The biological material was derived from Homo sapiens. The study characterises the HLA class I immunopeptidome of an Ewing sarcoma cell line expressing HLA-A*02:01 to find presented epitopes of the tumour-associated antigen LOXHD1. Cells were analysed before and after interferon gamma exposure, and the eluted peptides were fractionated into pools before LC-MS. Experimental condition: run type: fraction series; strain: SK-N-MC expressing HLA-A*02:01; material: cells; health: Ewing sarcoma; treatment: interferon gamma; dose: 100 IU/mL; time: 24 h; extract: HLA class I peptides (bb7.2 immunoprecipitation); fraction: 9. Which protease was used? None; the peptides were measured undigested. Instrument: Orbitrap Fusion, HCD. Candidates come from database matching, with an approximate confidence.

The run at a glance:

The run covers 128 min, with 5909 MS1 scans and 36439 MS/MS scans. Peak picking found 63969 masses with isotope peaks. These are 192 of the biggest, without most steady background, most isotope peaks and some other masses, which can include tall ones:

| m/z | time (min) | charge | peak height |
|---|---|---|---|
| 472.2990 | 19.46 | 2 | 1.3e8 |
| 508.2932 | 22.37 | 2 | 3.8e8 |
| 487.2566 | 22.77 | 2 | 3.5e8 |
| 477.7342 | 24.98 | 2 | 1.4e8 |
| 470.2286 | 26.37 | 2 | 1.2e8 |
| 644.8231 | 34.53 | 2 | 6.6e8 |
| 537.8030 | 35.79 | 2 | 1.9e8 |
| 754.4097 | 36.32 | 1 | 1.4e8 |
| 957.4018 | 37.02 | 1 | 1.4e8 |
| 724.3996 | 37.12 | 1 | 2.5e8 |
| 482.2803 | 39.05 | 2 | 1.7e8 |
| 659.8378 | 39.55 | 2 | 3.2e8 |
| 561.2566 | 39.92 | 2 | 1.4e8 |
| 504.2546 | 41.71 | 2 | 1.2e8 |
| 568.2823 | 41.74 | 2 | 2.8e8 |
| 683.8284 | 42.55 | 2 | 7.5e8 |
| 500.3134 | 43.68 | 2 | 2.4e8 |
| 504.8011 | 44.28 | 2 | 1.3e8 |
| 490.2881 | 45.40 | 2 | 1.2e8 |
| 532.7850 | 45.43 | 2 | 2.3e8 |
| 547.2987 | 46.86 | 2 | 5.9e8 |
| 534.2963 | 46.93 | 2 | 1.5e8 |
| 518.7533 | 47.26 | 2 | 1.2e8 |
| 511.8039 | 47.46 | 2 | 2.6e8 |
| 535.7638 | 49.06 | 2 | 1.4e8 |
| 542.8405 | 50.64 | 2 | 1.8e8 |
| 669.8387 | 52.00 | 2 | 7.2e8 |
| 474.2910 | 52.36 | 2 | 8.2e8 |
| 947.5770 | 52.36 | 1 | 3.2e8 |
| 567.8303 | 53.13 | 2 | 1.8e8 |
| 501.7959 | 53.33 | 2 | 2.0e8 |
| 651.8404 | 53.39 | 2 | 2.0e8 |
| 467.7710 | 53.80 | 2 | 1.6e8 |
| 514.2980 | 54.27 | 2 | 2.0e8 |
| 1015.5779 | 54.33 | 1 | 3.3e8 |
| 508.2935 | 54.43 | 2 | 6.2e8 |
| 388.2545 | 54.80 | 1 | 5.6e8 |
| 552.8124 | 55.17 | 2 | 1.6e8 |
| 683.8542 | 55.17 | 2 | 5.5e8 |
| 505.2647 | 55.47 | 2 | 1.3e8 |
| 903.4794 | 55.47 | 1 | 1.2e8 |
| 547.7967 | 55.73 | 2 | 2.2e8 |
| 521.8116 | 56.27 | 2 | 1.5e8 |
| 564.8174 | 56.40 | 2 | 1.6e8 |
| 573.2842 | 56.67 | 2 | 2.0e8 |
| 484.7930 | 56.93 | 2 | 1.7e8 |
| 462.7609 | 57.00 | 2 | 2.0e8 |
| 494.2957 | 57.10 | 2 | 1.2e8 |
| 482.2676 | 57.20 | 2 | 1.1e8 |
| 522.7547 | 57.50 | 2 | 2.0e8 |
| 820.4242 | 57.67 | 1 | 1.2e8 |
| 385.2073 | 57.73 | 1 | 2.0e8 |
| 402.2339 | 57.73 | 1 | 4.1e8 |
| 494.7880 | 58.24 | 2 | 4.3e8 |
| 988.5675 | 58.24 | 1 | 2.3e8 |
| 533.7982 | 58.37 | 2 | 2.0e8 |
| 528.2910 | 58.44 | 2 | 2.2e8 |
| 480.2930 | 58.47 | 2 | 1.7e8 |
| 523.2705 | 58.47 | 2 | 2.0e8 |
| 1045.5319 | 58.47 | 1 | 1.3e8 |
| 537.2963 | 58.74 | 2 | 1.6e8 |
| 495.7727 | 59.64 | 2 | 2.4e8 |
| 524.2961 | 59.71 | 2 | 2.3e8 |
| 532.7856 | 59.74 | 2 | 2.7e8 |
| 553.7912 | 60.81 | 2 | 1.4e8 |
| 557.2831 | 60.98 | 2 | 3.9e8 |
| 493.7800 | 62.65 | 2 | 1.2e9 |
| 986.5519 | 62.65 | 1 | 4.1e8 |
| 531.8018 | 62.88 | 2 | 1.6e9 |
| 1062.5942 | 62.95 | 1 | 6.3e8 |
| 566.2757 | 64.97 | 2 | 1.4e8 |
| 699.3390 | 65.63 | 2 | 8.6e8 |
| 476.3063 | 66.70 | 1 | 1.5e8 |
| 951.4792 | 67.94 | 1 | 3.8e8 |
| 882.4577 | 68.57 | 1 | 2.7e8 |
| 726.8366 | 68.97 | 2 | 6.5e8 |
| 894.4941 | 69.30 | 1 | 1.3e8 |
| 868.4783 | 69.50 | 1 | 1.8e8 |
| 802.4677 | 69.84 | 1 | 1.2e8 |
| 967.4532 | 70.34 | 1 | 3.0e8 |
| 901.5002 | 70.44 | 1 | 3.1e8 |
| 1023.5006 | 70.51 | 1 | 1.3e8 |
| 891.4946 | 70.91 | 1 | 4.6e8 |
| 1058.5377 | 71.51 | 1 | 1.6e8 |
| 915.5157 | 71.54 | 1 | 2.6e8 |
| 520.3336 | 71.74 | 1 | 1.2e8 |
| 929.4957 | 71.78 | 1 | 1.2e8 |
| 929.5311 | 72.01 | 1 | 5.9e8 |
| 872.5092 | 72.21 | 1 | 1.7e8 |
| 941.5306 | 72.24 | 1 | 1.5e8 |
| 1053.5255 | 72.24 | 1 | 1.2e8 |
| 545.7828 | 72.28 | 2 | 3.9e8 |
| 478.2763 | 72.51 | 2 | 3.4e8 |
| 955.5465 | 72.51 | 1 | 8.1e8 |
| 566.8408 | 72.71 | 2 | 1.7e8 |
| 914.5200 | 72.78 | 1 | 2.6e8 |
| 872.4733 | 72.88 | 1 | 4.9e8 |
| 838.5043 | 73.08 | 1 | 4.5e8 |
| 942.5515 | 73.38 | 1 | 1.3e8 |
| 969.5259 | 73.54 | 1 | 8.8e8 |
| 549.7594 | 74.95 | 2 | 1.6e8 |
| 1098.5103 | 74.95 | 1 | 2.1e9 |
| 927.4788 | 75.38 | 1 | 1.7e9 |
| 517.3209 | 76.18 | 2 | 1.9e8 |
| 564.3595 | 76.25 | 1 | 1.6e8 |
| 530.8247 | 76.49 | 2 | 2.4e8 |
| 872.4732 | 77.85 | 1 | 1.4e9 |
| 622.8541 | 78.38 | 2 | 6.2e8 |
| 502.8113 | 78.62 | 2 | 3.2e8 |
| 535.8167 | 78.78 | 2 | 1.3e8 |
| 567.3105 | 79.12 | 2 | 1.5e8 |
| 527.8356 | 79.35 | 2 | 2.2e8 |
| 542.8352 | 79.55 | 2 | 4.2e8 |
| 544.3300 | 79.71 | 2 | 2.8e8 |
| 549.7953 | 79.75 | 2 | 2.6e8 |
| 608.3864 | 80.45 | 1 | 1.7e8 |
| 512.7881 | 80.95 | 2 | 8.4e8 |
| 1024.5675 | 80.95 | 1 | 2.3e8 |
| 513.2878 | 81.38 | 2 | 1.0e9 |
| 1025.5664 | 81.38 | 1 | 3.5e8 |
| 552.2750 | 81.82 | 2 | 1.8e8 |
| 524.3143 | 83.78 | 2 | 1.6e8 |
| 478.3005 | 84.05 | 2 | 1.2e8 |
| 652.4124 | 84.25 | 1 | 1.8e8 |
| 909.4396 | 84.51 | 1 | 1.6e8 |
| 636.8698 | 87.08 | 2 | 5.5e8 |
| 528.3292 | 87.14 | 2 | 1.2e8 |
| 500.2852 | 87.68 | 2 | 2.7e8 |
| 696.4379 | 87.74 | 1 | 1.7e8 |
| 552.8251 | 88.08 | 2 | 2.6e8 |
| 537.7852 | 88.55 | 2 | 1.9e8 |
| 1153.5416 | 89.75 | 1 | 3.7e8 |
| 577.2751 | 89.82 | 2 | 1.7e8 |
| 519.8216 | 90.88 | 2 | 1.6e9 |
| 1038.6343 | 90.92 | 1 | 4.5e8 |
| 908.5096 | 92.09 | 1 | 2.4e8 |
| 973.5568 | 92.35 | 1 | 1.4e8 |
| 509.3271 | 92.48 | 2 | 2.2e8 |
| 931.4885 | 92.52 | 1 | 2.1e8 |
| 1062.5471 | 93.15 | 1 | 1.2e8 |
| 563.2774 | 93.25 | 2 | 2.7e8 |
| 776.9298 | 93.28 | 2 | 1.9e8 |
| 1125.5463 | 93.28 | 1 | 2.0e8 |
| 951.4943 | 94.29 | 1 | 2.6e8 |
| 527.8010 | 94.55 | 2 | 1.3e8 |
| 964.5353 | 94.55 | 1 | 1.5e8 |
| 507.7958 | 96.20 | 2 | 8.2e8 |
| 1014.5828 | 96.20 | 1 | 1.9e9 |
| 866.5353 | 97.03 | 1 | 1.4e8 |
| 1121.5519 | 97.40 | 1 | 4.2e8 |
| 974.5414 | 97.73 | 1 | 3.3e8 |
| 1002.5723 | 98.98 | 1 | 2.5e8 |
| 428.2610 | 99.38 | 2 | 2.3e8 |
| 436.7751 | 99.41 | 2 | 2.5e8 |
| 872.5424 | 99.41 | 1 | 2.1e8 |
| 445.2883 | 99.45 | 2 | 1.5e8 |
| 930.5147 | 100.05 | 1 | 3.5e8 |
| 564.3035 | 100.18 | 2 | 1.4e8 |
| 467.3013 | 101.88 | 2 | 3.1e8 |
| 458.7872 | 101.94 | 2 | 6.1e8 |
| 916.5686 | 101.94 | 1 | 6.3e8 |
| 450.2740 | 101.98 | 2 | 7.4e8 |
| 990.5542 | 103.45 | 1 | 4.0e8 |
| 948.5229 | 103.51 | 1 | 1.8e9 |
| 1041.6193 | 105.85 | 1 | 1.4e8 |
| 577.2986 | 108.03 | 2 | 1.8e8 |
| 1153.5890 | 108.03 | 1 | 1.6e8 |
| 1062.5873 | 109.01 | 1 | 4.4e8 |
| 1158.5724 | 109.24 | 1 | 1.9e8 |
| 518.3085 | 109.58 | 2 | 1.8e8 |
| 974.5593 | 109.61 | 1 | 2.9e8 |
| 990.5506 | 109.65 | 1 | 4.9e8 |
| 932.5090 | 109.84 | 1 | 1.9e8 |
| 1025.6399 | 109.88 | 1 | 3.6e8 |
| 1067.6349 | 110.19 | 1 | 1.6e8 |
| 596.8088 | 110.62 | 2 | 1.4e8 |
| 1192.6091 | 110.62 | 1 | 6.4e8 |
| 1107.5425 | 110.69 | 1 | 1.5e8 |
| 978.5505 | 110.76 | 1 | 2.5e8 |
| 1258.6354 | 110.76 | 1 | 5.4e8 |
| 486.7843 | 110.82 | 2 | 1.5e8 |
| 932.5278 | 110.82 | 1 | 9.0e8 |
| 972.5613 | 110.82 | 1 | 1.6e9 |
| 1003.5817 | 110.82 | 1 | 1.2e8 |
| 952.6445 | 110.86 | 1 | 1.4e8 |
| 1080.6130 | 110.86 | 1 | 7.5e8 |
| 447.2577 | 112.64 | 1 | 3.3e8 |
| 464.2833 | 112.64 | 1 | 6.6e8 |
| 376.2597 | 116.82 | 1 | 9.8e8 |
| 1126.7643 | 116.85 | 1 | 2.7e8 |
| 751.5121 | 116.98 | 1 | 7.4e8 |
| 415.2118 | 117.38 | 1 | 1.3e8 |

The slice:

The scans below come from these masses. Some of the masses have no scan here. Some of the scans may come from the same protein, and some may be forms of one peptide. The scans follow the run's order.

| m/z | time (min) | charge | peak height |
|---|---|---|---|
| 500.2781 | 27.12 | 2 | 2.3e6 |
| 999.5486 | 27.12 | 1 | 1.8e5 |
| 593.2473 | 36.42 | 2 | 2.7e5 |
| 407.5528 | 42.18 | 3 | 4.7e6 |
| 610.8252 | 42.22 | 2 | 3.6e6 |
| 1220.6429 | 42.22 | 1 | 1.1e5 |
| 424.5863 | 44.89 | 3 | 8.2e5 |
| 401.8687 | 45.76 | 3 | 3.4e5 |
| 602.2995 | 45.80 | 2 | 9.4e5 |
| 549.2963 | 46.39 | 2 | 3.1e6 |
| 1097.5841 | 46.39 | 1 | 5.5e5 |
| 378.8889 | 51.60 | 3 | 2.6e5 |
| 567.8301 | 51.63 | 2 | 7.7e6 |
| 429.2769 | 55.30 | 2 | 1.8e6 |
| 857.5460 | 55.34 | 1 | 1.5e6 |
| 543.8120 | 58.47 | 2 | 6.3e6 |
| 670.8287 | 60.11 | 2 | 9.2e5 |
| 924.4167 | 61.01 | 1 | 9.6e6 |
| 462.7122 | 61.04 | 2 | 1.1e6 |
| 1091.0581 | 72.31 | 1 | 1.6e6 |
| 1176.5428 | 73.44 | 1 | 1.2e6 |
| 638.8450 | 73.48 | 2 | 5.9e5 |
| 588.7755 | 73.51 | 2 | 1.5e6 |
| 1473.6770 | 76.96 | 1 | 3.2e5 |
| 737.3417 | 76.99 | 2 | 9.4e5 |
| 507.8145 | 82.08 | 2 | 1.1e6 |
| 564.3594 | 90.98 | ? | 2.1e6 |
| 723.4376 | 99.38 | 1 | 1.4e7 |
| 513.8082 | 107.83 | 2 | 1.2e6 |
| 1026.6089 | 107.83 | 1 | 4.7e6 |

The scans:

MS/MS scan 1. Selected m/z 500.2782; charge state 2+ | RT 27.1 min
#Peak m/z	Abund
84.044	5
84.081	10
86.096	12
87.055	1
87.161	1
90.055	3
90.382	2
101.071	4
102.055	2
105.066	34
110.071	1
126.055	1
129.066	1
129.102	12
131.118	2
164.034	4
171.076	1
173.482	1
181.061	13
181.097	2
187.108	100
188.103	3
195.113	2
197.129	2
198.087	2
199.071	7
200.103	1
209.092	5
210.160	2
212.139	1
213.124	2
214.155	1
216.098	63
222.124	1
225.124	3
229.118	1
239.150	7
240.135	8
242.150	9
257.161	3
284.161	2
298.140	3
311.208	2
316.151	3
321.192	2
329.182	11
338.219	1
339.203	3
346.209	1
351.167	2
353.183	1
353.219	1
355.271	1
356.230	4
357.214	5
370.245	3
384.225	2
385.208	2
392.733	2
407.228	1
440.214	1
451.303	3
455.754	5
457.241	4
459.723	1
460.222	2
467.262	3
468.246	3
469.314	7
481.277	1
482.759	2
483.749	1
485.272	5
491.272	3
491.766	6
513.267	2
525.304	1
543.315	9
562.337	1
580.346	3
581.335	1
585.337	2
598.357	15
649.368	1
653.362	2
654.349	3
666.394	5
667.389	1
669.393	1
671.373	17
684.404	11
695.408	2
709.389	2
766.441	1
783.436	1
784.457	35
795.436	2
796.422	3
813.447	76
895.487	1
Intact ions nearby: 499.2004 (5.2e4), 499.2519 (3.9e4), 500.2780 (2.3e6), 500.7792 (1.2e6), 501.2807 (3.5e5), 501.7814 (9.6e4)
Peptide call: SQIQKVEPA
Confidence: 99%
Alternative assignments: none
Labelled peaks: y2 (187.108), b7 (813.447), b2 (216.098), y7 (784.457), y6 (671.373), immonium L/I (86.096), b6 (684.404), b3 (329.182), immonium K-NH3 (84.081), y5 (543.315), int(QI) (242.150), int(IQKV) (469.314), b2-NH3 (199.071), prec-NH3^2+ (491.766), int(QKVE) (485.272), b6-H2O (666.394), immonium E-H2O (84.044), b8^2+ (455.754), int(KVE) (357.214), immonium Q (101.071), b4 (457.241), int(QKV) (356.230), int(QK) (257.161), int(IQK) (370.245), y3-H2O (298.140), y3 (316.151), prec-H2O^2+ (491.272), int(KVE-H2O) (339.203), y6-NH3 (654.349), b7-NH3 (796.422), a2 (188.103), y1 (90.055), b2-H2O (198.087), y6-H2O (653.362), b5 (585.337), b7-H2O (795.436), y7^2+ (392.733), immonium E (102.055), int(QI-CO) (214.155), int(VE) (229.118), b7^2+ (407.228), y5-H2O (525.304), b4-NH3 (440.214), y8-NH3 (895.487), y7-H2O (766.441)

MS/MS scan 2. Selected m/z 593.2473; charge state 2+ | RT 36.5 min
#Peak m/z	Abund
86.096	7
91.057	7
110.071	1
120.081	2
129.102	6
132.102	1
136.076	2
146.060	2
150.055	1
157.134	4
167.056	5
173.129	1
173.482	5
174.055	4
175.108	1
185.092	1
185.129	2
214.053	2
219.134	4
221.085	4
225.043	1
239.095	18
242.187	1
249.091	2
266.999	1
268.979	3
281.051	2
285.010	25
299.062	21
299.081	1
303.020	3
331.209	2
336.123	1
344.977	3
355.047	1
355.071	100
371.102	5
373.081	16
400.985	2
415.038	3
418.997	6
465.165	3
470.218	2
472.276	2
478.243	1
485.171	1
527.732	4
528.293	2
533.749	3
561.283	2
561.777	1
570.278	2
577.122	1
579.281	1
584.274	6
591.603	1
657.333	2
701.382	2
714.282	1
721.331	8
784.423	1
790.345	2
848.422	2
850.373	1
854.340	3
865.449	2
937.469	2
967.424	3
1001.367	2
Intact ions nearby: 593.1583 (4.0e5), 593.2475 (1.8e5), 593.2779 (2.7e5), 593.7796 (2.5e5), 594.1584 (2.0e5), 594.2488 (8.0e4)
Peptide call: no peptide assigned

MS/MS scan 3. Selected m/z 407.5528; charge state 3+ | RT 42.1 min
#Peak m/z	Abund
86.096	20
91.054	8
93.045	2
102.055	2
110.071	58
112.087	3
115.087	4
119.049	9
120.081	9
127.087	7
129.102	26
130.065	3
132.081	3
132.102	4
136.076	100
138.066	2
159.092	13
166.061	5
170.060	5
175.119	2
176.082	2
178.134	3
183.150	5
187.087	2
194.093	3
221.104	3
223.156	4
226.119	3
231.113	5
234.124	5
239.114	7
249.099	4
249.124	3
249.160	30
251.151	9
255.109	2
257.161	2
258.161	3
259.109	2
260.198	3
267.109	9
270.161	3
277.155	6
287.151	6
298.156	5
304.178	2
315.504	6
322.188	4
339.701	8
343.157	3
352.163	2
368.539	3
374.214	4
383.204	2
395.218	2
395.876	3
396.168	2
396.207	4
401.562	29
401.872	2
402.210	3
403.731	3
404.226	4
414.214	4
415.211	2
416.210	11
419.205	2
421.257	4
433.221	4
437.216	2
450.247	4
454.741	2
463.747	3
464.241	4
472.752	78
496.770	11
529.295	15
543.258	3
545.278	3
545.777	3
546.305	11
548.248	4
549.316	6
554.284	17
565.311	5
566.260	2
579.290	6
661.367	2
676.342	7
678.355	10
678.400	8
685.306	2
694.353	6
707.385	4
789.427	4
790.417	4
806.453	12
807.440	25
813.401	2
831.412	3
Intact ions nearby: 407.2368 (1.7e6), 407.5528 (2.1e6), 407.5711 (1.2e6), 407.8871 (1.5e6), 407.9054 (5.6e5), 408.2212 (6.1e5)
Peptide call: YLHEFRDKL
Confidence: 99%
Alternative assignments: none
Labelled peaks: immonium Y (136.076), y7^2+ (472.752), immonium H (110.071), a2 (249.160), y6 (807.440), immonium L/I (86.096), y8^2+ (529.295), int(LH) (251.151), immonium F (120.081), int(HE) (267.109), y5 (678.400), y5^2+ (339.701), int(HE-CO) (239.114), y7^3+ (315.504), b2 (277.155), y6^2+ (404.226), y6-H2O (789.427), y6-NH3 (790.417), int(LH-CO) (223.156), y1 (132.102), int(HE-H2O) (249.099), int(EFR) (433.221), y7-NH3^2+ (464.241), b3-H2O (396.207), int(EFRD) (548.248), b3 (414.214), y7-H2O^2+ (463.747), b4 (543.258), b8^2+ isotope (545.777), y2 (260.198), b8^2+ (545.278), immonium R-NH3 (112.087), int(FRD) (419.205), int(EFR-H2O) (415.211), y4-H2O^2+ (257.161), immonium E (102.055), int(FR) (304.178), y6-H2O^2+ (395.218), y5-NH3 (661.367)
Probably mixed in: KVWKEQFRV (3+), giving y3 (421.257), y4 (549.316), y5 (678.355), y6 (806.453)

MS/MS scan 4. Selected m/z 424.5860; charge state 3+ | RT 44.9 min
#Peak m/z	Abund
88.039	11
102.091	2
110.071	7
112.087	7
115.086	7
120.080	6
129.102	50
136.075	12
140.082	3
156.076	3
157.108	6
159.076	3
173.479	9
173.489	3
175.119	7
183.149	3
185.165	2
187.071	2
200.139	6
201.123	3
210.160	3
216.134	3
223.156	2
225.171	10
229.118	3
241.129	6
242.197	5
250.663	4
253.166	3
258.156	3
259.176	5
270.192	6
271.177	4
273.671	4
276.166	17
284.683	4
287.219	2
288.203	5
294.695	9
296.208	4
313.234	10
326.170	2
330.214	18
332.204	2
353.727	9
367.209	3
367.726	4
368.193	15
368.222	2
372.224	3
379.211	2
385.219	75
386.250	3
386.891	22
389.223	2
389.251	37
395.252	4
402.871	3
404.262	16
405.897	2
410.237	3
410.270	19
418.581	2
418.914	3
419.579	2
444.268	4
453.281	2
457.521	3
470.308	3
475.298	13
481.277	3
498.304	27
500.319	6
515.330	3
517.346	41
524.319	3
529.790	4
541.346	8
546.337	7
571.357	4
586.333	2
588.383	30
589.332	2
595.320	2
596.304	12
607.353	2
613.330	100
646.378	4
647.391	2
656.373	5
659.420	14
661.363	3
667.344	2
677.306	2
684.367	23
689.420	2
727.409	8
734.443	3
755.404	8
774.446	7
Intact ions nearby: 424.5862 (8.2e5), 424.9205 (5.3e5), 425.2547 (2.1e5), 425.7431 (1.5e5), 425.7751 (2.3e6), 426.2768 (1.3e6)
Peptide call: RLDLDAAKTRL
Confidence: 99%
Alternative assignments: none
Labelled peaks: b5 (613.330), b3 (385.219), y4 (517.346), y3 (389.251), y5 (588.383), b4 (498.304), b6 (684.367), y6^2+ (330.214), b3-NH3 (368.193), y6 (659.420), b5-NH3 (596.304), immonium D (88.039), y5^2+ (294.695), a7 (727.409), b7 (755.404), immonium R-NH3 (112.087), y7 (774.446), int(AK) (200.139), b2 (270.192), y4-NH3 (500.319), a2 (242.197), y2 (288.203), y4^2+ (259.176), a6 (656.373), y2-NH3 (271.177), y8^2+ (444.268), y4-NH3^2+ (250.663), y5-NH3 (571.357), prec-NH3^3+ (418.914), a4 (470.308), y3-NH3 (372.224), int(LD) (229.118), int(DA-CO) (159.076), int(TR) (258.156), b4-NH3 (481.277), int(KTR) (386.250), int(LD-CO) (201.123), b3-H2O (367.209), b2-NH3 (253.166), b6-NH3 (667.344), prec-H2O^3+ (418.581), int(DA) (187.071), y7-NH3^2+ (379.211), b5-H2O (595.320)

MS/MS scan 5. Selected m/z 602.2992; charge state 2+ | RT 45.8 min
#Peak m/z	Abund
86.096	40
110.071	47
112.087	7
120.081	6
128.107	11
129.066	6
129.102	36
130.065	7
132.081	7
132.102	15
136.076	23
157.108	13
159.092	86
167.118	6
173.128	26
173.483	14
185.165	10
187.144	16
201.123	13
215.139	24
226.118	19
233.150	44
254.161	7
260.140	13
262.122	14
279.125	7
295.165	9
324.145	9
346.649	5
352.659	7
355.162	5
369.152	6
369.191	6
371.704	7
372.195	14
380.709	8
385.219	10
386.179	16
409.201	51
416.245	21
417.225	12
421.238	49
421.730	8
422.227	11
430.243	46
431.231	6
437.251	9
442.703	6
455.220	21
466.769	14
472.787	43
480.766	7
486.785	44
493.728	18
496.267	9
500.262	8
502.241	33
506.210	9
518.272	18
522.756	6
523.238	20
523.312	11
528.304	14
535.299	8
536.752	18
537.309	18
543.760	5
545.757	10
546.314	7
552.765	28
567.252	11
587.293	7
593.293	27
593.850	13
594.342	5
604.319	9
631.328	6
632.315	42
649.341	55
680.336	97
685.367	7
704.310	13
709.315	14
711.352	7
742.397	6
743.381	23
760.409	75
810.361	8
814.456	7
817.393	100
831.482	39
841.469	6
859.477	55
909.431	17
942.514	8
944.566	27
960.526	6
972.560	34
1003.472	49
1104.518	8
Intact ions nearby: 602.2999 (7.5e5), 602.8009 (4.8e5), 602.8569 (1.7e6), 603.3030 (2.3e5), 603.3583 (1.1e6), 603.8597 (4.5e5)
Peptide call: VTWHGRGDYL
Confidence: 99%
Alternative assignments: none
Labelled peaks: y7 (817.393), y6 (680.336), immonium W (159.092), y7^2+ (409.201), y8 (1003.472), immonium H (110.071), immonium L/I (86.096), y8^2+ (502.241), y9^2+ (552.765), prec-H2O^2+ (593.293), a2 (173.128), immonium Y (136.076), b8^2+ (455.220), y8-NH3^2+ (493.728), b9^2+ (536.752), b8 (909.431), int(GRGD) (386.179), y1 (132.102), b2 (201.123), y2 (295.165), y9 (1104.518), immonium R-NH3 (112.087), b6^2+ (369.191), y9-H2O^2+ (543.760)

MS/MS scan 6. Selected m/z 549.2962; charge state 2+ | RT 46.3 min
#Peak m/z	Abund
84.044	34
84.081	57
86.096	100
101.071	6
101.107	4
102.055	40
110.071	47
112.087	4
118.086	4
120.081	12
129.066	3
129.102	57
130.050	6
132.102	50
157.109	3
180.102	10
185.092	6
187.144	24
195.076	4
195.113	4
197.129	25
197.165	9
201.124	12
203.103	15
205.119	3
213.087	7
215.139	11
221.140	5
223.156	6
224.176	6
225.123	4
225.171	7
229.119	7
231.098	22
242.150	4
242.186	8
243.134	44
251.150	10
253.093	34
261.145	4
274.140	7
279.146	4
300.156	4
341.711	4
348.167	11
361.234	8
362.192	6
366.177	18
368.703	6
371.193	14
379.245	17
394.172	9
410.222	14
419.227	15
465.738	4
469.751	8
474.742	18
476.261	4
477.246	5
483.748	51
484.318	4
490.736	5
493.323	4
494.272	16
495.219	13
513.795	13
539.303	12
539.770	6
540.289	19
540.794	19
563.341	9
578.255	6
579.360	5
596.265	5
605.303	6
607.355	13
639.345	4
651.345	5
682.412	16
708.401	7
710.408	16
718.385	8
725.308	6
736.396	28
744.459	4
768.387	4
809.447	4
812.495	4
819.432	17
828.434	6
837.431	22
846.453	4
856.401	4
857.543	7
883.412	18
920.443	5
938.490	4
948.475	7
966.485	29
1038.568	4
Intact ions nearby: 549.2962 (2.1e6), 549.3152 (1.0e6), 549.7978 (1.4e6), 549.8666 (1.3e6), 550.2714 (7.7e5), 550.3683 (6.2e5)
Peptide call: KIHDLETEL
Confidence: 99%
Alternative assignments: none
Labelled peaks: immonium L/I (86.096), immonium K-NH3 (84.081), b8^2+ (483.748), y1 (132.102), immonium H (110.071), y2-H2O (243.134), immonium E (102.055), immonium E-H2O (84.044), int(HD) (253.093), b8 (966.485), b6 (736.396), int(ET) (231.098), prec-H2O^2+ isotope (540.794), prec-H2O^2+ (540.289), b8-H2O^2+ (474.742), int(IHD) (366.177), b3 (379.245), b7-H2O (819.432), b4 (494.272), b7^2+ (419.227), int(ET-CO) (203.103), b7-H2O^2+ (410.222), b5 (607.355), int(HDLE) (495.219), int(DL-CO) (201.124), int(IH) (251.150), b6-H2O (718.385), b2 (242.186), b3-H2O (361.234), int(DL) (229.119), b8-H2O (948.475), int(ET-H2O) (213.087), a6 (708.401), b6^2+ (368.703), b2-H2O (224.176), y3 (362.192), int(IH-CO) (223.156), b4-NH3 (477.246), a5 (579.360), a8 (938.490), y7 (856.401), b4-H2O (476.261), a1 (101.107), y2 (261.145)

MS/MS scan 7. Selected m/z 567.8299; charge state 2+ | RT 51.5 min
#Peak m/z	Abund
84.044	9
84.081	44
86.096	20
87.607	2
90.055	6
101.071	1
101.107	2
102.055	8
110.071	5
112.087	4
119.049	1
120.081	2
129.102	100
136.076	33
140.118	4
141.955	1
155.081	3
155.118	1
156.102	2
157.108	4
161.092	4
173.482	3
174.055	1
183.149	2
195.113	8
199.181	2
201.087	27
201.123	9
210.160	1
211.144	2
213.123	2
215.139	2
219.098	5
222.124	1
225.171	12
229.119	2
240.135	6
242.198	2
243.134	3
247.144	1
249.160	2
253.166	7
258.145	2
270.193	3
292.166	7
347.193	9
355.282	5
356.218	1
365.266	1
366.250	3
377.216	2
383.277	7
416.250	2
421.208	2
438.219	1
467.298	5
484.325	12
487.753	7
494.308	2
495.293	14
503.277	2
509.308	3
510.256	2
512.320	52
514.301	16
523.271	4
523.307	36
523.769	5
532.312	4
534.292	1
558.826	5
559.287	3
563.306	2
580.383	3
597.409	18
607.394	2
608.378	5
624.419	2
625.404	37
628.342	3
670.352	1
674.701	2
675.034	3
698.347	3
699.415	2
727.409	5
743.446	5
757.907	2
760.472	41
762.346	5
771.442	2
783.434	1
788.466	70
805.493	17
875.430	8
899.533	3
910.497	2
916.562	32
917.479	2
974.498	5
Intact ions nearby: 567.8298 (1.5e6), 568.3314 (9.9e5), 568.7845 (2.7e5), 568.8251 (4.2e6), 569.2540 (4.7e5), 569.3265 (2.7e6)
Peptide call: RLIELYKEA
Confidence: 99%
Alternative assignments: none
Labelled peaks: b6 (788.466), b4 (512.320), immonium K-NH3 (84.081), a6 (760.472), b5 (625.404), b8^2+ (523.307), immonium Y (136.076), b7 (916.562), y2-H2O (201.087), immonium L/I (86.096), a5 (597.409), b8-H2O^2+ (514.301), b4-NH3 (495.293), a4 (484.325), y3 (347.193), immonium E-H2O (84.044), immonium E (102.055), int(YK) (292.166), b2-NH3 (253.166), b3 (383.277), int(KE-H2O) (240.135), y1 (90.055), prec-H2O^2+ (558.826), a3 (355.282), b5-NH3 (608.378), y2 (219.098), immonium R-NH3 (112.087), b2 (270.193), int(IE) (243.134), b7-NH3 (899.533), b3-NH3 (366.250), b6-NH3 (771.442), a2 (242.198), int(KE) (258.145), immonium K (101.107), int(IE-CO) (215.139), y4 (510.256), b4-H2O (494.308), int(YKE) (421.208), b5-H2O (607.394), int(ELYK) (534.292), int(LIE) (356.218), b3-H2O (365.266)

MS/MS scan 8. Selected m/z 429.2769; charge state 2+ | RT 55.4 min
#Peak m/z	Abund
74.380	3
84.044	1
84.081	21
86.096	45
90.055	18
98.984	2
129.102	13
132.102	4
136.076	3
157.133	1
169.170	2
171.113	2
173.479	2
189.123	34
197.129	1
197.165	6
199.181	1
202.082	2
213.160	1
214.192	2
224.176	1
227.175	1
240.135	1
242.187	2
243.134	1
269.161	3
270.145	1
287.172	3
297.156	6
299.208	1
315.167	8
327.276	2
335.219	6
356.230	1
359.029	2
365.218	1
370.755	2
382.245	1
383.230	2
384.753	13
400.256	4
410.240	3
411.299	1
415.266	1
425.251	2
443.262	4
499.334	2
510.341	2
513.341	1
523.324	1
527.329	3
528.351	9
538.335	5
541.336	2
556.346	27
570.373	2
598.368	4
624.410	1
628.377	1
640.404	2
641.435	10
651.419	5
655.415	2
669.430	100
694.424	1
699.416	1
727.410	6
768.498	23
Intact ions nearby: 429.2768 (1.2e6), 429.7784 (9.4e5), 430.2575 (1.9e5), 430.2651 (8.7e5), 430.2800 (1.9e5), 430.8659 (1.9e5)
Peptide call: KLGGSLIVA
Confidence: 99%
Alternative assignments: none
Labelled peaks: b7 (669.430), immonium L/I (86.096), y2 (189.123), b6 (556.346), b8 (768.498), immonium K-NH3 (84.081), y1 (90.055), b8^2+ (384.753), a7 (641.435), a6 (528.351), int(LGGS) (315.167), b7^2+ (335.219), b6-H2O (538.335), b7-H2O (651.419), b5 (443.262), a2 (214.192), int(GGS) (202.082), y6-H2O (541.336), b2 (242.187), b5-H2O (425.251), y2-H2O (171.113), b4 (356.230), b3 (299.208), b2-H2O (224.176), int(LI-CO) (199.181), a5 (415.266), int(IV) (213.160), int(LI) (227.175)

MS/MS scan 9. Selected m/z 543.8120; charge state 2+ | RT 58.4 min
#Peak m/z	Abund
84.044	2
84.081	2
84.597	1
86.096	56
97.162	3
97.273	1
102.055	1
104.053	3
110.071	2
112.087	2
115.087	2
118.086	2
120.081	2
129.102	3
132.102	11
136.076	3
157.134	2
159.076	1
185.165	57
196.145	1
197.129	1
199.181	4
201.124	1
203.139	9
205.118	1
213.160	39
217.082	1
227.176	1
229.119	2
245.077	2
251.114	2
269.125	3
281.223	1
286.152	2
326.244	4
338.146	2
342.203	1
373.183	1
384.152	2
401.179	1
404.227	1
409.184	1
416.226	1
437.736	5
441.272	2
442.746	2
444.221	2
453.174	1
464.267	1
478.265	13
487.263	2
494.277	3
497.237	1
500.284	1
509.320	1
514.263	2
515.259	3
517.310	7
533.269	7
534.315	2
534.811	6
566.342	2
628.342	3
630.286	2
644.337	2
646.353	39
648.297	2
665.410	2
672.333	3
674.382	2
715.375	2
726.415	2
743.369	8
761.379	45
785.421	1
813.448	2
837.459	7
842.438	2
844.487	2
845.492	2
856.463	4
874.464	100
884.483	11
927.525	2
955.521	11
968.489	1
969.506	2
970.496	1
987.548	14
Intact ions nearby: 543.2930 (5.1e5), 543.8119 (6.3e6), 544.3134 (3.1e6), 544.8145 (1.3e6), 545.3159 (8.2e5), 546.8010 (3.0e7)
Peptide call: VLLDERSAAL
Confidence: 99%
Alternative assignments: none
Labelled peaks: y8 (874.464), a2 (185.165), immonium L/I (86.096), y7 (761.379), b2 (213.160), y6 (646.353), y9 (987.548), b9^2+ (478.265), y1 (132.102), b8 (884.483), b9 (955.521), y2 (203.139), y7-H2O (743.369), y5 (517.310), prec-H2O^2+ (534.811), y8^2+ (437.736), b3 (326.244), int(LL-CO) (199.181), y9^2+ (494.277), y6-H2O (628.342), int(DE) (245.077), int(LD) (229.119), b6 (726.415), int(LDER) (514.263), a9 (927.525), b4 (441.272), int(ER) (286.152), b8^2+ (442.746), int(ERSA) (444.221), b7 (813.448), immonium R-NH3 (112.087), immonium E-H2O (84.044), int(LL) (227.176), int(ERS) (373.183), int(LD-CO) (201.124), y5-NH3 (500.284), immonium E (102.055), int(DE-CO) (217.082), int(SA) (159.076), int(LLD) (342.203), int(DER) (401.179)
Probably mixed in: RLPAAGVGDMV (2+), giving y1 (118.086), b5 (509.320), b6 (566.342), b7 (665.410), b9 (837.459)

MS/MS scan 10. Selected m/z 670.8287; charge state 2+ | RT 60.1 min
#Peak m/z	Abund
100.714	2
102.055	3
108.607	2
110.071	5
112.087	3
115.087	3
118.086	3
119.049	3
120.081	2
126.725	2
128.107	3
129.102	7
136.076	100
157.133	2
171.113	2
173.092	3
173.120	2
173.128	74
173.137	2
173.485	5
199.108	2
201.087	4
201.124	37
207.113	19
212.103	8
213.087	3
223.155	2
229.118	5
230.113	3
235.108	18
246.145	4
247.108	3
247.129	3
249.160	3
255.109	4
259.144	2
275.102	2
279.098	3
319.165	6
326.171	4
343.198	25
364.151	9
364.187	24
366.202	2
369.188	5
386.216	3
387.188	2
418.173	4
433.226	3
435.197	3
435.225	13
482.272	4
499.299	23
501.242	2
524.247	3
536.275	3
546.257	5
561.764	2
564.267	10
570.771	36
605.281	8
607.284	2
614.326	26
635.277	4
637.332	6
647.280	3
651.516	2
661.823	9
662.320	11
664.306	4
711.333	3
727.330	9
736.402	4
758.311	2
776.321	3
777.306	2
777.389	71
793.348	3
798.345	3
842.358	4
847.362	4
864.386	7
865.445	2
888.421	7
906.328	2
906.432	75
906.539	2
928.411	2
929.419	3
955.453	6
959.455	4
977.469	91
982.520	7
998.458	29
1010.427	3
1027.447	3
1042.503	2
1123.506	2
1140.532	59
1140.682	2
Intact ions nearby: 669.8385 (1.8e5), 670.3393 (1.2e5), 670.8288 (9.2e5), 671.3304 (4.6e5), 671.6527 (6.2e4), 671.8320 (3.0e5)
Peptide call: SLYAEYDRPNL
Confidence: 99%
Alternative assignments: none
Labelled peaks: immonium Y (136.076), y8 (977.469), y7 (906.432), a2 (173.128), y6 (777.389), y9 (1140.532), b2 (201.124), y9^2+ (570.771), b8 (998.458), y5 (614.326), y3 (343.198), b3 (364.187), y4 (499.299), int(YA-CO) (207.113), int(YA) (235.108), b4 (435.225), prec-NH3^2+ (662.320), b5 (564.267), prec-H2O^2+ (661.823), int(YAE) (364.151), b6 (727.330), int(PN) (212.103), b10^2+ (605.281), y7-H2O (888.421), y2-NH3 (229.118), int(DRP) (369.188), b5-H2O (546.257), int(AE) (201.087), y4-NH3 (482.272), y2 (246.145), b7 (842.358), y8-H2O (959.455), y3-NH3 (326.171), immonium E (102.055), int(YDR) (435.197), int(YD) (279.098), immonium R-NH3 (112.087), int(AE-CO) (173.092), a5 (536.275), y9-H2O^2+ (561.764), y9-NH3 (1123.506)

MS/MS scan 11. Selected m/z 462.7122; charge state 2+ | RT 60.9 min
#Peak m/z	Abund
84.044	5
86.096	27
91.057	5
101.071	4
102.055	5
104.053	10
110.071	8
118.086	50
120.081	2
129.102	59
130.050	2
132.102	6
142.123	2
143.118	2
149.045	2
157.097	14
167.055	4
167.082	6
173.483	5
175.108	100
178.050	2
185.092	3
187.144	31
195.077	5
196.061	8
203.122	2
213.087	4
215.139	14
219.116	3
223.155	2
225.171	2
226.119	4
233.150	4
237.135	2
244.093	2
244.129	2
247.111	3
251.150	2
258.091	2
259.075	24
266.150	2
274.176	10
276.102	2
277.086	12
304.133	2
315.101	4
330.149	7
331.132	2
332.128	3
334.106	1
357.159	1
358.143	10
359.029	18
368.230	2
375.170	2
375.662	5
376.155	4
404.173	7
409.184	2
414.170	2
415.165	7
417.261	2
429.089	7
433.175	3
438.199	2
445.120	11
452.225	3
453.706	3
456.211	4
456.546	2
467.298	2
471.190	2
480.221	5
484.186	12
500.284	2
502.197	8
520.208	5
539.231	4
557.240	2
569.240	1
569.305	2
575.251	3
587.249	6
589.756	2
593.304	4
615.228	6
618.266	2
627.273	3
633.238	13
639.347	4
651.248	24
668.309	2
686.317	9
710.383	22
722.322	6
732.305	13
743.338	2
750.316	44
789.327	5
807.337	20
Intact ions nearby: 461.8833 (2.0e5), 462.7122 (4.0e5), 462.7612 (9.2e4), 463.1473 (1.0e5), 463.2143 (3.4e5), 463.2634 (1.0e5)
Peptide call: EM(+15.99)VGSMVGV
Confidence: 99%
Alternative assignments: none
Labelled peaks: y2 (175.108), y1 (118.086), b7 (750.316), b6 (651.248), b2-H2O (259.075), b8 (807.337), y2-H2O (157.097), b6-H2O (633.238), b7-H2O (732.305), b2 (277.086), y3 (274.176), b3-H2O (358.143), immonium M (104.053), b7-CH4SO (686.317), b5-H2O (502.197), b4-H2O (415.165), a7 (722.322), b6-CH4SO (587.249), b8-H2O (789.327), immonium E-H2O (84.044), b5 (520.208), a1 (102.055), b3 (376.155), int(VGS-H2O) (226.119), b5-CH4SO (456.211), b2-CH4SO (213.087), int(M(+15.99)V-CO) (219.116), int(M(+15.99)V) (247.111), prec-H2O^2+ (453.706), b4 (433.175), int(GSM-H2O) (258.091), int(VGSM) (375.170), int(VGS) (244.129), int(M(+15.99)VG) (304.133), int(GSM) (276.102), b8-CH4SO (743.338)

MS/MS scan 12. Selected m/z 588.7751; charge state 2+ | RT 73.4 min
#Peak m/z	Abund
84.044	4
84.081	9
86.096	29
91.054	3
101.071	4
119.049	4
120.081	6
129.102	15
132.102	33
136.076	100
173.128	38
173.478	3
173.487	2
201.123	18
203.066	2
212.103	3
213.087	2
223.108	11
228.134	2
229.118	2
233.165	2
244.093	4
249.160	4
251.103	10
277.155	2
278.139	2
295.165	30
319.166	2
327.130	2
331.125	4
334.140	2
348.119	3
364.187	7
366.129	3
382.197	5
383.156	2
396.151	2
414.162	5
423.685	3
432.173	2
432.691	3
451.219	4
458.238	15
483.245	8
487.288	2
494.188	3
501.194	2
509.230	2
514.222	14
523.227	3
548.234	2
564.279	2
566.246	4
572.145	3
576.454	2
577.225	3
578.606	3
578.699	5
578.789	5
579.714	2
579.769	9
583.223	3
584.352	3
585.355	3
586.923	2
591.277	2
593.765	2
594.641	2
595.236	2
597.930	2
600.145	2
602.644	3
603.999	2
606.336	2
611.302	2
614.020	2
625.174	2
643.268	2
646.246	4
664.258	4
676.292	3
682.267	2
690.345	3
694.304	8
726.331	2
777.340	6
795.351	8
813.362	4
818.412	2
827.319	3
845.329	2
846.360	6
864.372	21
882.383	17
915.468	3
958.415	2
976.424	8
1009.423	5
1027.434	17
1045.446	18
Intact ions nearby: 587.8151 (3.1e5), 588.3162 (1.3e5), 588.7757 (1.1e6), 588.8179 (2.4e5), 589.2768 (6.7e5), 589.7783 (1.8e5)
Peptide call: SLYSDQTSYL
Confidence: 99%
Alternative assignments: none
Labelled peaks: immonium Y (136.076), a2 (173.128), y1 (132.102), y2 (295.165), immonium L/I (86.096), b8-H2O (864.372), b9 (1045.446), b2 (201.123), b9-H2O (1027.434), b8 (882.383), int(YS-CO) (223.108), int(YS) (251.103), prec-H2O^2+ (579.769), b7 (795.351), y8 (976.424), b6 (694.304), y4 (483.245), b3 (364.187), b7-H2O (777.340), y3 (382.197), y7 (813.362), int(SDQ) (331.125), int(DQ) (244.093), b4 (451.219), b5 (566.246), immonium Q (101.071), immonium Q-NH3 (84.044), int(YSDQ) (494.188), int(YSD) (366.129), int(YSD-H2O) (348.119), b6-H2O (676.292), b5-H2O (548.234), y6 (726.331), y5 (611.302), y8-H2O (958.415), int(SD) (203.066), int(SDQT) (432.173), y2-H2O (277.155)

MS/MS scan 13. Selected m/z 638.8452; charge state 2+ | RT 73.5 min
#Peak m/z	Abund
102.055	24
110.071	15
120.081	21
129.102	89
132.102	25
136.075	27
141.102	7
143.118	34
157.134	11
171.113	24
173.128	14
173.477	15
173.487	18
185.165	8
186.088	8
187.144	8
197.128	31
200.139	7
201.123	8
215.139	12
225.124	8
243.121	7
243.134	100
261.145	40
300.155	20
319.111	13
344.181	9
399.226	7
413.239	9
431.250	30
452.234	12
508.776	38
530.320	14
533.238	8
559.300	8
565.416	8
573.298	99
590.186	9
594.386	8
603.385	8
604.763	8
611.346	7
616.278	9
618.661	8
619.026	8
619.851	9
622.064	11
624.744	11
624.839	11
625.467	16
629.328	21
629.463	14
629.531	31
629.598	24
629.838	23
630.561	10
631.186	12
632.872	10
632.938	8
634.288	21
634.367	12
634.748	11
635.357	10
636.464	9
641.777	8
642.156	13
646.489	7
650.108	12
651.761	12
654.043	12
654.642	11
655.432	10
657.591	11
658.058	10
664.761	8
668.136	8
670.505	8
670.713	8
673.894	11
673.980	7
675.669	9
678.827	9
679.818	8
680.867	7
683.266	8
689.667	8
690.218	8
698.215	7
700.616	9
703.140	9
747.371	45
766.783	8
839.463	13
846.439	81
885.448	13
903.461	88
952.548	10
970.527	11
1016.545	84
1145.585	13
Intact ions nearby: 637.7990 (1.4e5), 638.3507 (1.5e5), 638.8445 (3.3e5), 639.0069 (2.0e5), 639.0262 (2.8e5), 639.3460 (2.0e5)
Peptide call: KM(+15.99)QETLVGLEL
Confidence: 99%
Alternative assignments: none
Labelled peaks: y2-H2O (243.134), b10^2+ (573.298), b8 (903.461), b9 (1016.545), b7 (846.439), b6 (747.371), y2 (261.145), b9^2+ (508.776), int(GL-CO) (143.118), int(TL-H2O) (197.128), y4 (431.250), y1 (132.102), immonium E (102.055), int(GL) (171.113), prec-H2O^2+ (629.838), b5 (634.288), int(GLE) (300.155), y5 (530.320), b8-CH4SO (839.463), b10 (1145.585), b8-H2O (885.448), b8^2+ (452.234), int(TL) (215.139), b9-CH4SO (952.548), y4-H2O (413.239), int(ETL) (344.181), b5-H2O (616.278), int(TL-CO) (187.144), b4 (533.238), int(VGLE) (399.226)

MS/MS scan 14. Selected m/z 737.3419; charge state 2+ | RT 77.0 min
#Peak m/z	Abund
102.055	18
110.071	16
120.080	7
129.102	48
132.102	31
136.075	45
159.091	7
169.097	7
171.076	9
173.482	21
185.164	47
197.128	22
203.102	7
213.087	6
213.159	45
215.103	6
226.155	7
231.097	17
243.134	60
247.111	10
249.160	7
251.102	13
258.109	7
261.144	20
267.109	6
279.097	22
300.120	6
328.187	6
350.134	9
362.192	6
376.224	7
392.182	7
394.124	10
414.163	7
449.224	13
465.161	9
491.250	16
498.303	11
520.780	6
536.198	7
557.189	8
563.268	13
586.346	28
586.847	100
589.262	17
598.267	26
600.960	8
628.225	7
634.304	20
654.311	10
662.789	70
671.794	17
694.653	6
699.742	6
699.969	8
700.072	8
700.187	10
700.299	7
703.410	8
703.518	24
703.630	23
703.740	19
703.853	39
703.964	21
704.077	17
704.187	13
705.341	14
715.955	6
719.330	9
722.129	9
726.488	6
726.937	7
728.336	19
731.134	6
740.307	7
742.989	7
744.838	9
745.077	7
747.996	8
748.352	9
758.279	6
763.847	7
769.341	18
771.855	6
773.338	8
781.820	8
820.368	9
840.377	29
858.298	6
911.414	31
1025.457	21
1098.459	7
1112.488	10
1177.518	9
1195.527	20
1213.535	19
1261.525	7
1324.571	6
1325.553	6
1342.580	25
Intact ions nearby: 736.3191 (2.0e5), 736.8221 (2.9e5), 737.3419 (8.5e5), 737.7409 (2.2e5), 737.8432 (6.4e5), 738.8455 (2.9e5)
Peptide call: VLYDYDAANSTEL
Confidence: 99%
Alternative assignments: none
Labelled peaks: y2-H2O (243.134), a2 (185.164), immonium Y (136.075), b2 (213.159), b8 (911.414), y1 (132.102), b7 (840.377), b12 (1342.580), b9 (1025.457), y2 (261.144), b11-H2O (1195.527), y6 (634.304), prec-H2O^2+ (728.336), b11 (1213.535), b6 (769.341), immonium E (102.055), b4 (491.250), y7 (705.341), y4 (449.224), y5 (563.268), int(DYD) (394.124), b10 (1112.488), b5 (654.311), int(DYDA) (465.161), y8 (820.368), int(YDA) (350.134), int(YDYD) (557.189), y11 (1261.525), int(DAA) (258.109), b3 (376.224), y10 (1098.459), int(LYD) (392.182), b12-NH3 (1325.553), b12-H2O (1324.571), y3 (362.192)

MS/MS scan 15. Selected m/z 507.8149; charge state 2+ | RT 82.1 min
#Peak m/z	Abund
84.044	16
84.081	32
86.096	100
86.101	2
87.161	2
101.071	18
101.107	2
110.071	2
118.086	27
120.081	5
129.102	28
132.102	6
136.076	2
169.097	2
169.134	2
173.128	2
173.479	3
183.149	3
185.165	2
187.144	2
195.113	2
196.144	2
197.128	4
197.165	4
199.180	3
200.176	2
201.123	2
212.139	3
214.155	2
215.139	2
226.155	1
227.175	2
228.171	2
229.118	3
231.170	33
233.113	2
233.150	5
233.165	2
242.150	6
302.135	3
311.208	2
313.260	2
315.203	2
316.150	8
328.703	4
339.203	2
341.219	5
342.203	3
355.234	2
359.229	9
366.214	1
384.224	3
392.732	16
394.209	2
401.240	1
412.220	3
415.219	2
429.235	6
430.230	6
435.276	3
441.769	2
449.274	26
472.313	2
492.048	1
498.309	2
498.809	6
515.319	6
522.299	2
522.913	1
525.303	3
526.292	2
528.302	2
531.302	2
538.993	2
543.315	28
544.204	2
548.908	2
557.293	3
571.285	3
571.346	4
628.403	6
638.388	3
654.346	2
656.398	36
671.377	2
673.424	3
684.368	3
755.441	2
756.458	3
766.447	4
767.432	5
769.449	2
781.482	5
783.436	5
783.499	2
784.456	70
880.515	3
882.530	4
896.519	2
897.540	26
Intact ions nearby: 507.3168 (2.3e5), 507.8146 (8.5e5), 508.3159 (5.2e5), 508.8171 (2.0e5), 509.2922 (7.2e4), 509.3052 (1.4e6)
Peptide call: KVSDLIQLV
Confidence: 99%
Alternative assignments: none
Labelled peaks: immonium L/I (86.096), b7 (784.456), b6 (656.398), y2 (231.170), immonium K-NH3 (84.081), b5 (543.315), y1 (118.086), b8 (897.540), b8^2+ (449.274), immonium Q (101.071), immonium Q-NH3 (84.044), b7^2+ (392.732), y3 (359.229), int(SDL) (316.150), prec-H2O^2+ (498.809), a5 (515.319), b4 (430.230), a6 (628.403), int(IQ) (242.150), int(SDLI) (429.235), y3-H2O (341.219), b7-NH3 (767.432), b7-H2O (766.447), b6^2+ (328.703), a7 (756.458), b6-H2O (638.388), int(LI-CO) (199.180), b5-H2O (525.303), y3-NH3 (342.203), int(DL) (229.118), int(VSD) (302.135), b4-H2O (412.220), b8-NH3 (880.515), b3 (315.203), y7-H2O (769.449), a2 (200.176), int(VSDL) (415.219), int(IQ-CO) (214.155), y4 (472.313), int(LIQ) (355.234), b2 (228.171), int(DL-CO) (201.123), int(LI) (227.175), a1 (101.107), b5-NH3 (526.292)

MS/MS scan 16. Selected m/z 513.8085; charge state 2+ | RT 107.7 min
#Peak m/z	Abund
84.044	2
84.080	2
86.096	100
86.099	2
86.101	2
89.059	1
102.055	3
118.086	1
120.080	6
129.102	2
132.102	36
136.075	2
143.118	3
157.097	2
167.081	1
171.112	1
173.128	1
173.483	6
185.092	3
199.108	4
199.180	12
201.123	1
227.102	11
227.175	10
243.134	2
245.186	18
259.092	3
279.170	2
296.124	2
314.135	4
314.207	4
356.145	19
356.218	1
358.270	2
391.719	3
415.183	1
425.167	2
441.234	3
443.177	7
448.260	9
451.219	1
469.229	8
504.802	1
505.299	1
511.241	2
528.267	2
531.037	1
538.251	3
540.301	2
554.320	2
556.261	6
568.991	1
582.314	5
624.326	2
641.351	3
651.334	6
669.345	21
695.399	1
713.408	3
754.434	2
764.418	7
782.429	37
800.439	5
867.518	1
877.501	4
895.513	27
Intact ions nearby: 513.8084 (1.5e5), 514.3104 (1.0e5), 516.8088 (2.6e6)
Peptide call: SPEELLILL
Confidence: 90%
Alternative assignments: none
Labelled peaks: immonium L/I (86.096), b7 (782.429), y1 (132.102), b8 (895.513), b6 (669.345), int(PEE) (356.145), y2 (245.186), int(PE) (227.102), y2-H2O (227.175), int(PEEL) (469.229), b4 (443.177), b7-H2O (764.418), b5 (556.261), b6-H2O (651.334), int(PEELL) (582.314), b3 (314.135), b8-H2O (877.501), int(PE-CO) (199.108), b5-H2O (538.251), b2 (185.092), a6 (641.351), immonium E (102.055), int(EE) (259.092), a7 (754.434), b3-H2O (296.124), a5 (528.267), b4-H2O (425.167), y3 (358.270), immonium E-H2O (84.044), a2 (157.097), int(EL) (243.134), int(PEELLI) (695.399), a8 (867.518), a4 (415.183), prec-NH3^2+ (505.299), int(ELL) (356.218), prec-H2O^2+ (504.802), b2-H2O (167.081)

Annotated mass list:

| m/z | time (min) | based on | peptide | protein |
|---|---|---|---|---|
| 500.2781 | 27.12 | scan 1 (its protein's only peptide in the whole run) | SQIQKVEPA | MDC1 (rests on one peptide) |
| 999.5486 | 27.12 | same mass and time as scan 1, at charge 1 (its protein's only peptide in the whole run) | SQIQKVEPA | MDC1 (rests on one peptide) |
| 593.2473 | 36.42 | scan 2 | not assigned | - |
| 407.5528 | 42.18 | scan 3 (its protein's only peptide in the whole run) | YLHEFRDKL | CDKN3 (rests on one peptide) |
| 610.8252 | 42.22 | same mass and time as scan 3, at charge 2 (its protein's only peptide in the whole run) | YLHEFRDKL | CDKN3 (rests on one peptide) |
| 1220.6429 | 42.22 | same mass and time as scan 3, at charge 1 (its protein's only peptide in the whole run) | YLHEFRDKL | CDKN3 (rests on one peptide) |
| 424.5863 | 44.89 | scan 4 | RLDLDAAKTRL | SH3GLB1 |
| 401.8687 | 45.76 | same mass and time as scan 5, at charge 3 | VTWHGRGDYL | BOP1 |
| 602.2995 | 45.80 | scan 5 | VTWHGRGDYL | BOP1 |
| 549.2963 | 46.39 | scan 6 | KIHDLETEL | CDK5RAP2 |
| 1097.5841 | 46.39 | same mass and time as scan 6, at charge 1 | KIHDLETEL | CDK5RAP2 |
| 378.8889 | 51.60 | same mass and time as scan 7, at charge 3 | RLIELYKEA | TALDO1 |
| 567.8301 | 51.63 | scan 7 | RLIELYKEA | TALDO1 |
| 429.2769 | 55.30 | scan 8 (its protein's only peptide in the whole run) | KLGGSLIVA | DSTN (rests on one peptide) |
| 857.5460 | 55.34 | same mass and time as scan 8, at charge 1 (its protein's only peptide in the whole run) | KLGGSLIVA | DSTN (rests on one peptide) |
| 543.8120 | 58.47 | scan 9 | VLLDERSAAL | DUSP1 |
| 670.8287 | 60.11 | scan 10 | SLYAEYDRPNL | VPS41 |
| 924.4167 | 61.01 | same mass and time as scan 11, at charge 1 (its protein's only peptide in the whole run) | EM(+15.99)VGSMVGV | RPS15 (rests on one peptide) |
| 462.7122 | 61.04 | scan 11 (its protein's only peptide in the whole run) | EM(+15.99)VGSMVGV | RPS15 (rests on one peptide) |
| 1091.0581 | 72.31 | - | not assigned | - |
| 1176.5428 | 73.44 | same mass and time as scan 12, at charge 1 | SLYSDQTSYL | CDK5RAP2 |
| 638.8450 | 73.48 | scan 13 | KM(+15.99)QETLVGLEL | MAD1L1 |
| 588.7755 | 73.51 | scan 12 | SLYSDQTSYL | CDK5RAP2 |
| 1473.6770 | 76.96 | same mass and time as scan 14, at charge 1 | VLYDYDAANSTEL | SH3GLB1 |
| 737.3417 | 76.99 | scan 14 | VLYDYDAANSTEL | SH3GLB1 |
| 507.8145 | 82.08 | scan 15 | KVSDLIQLV | CDK5RAP2 |
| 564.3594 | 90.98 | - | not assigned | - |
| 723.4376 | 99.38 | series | probably a PEG-type polymer or detergent, in a series with steps of C2H4O | - |
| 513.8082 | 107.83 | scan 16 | SPEELLILL | - |
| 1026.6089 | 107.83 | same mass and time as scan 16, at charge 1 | SPEELLILL | - |

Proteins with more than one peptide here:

- Scans 4 and 14: 2 peptides of Endophilin-B1 (SH3GLB1, Q9Y371). These scans cover residues 169-179 and 312-324 of its 365 residues.
- Scans 6, 12 and 15: 3 peptides of CDK5 regulatory subunit-associated protein 2 (CDK5RAP2, Q96SN8). These scans cover residues 624-633, 656-664 and 1115-1123 of its 1893 residues.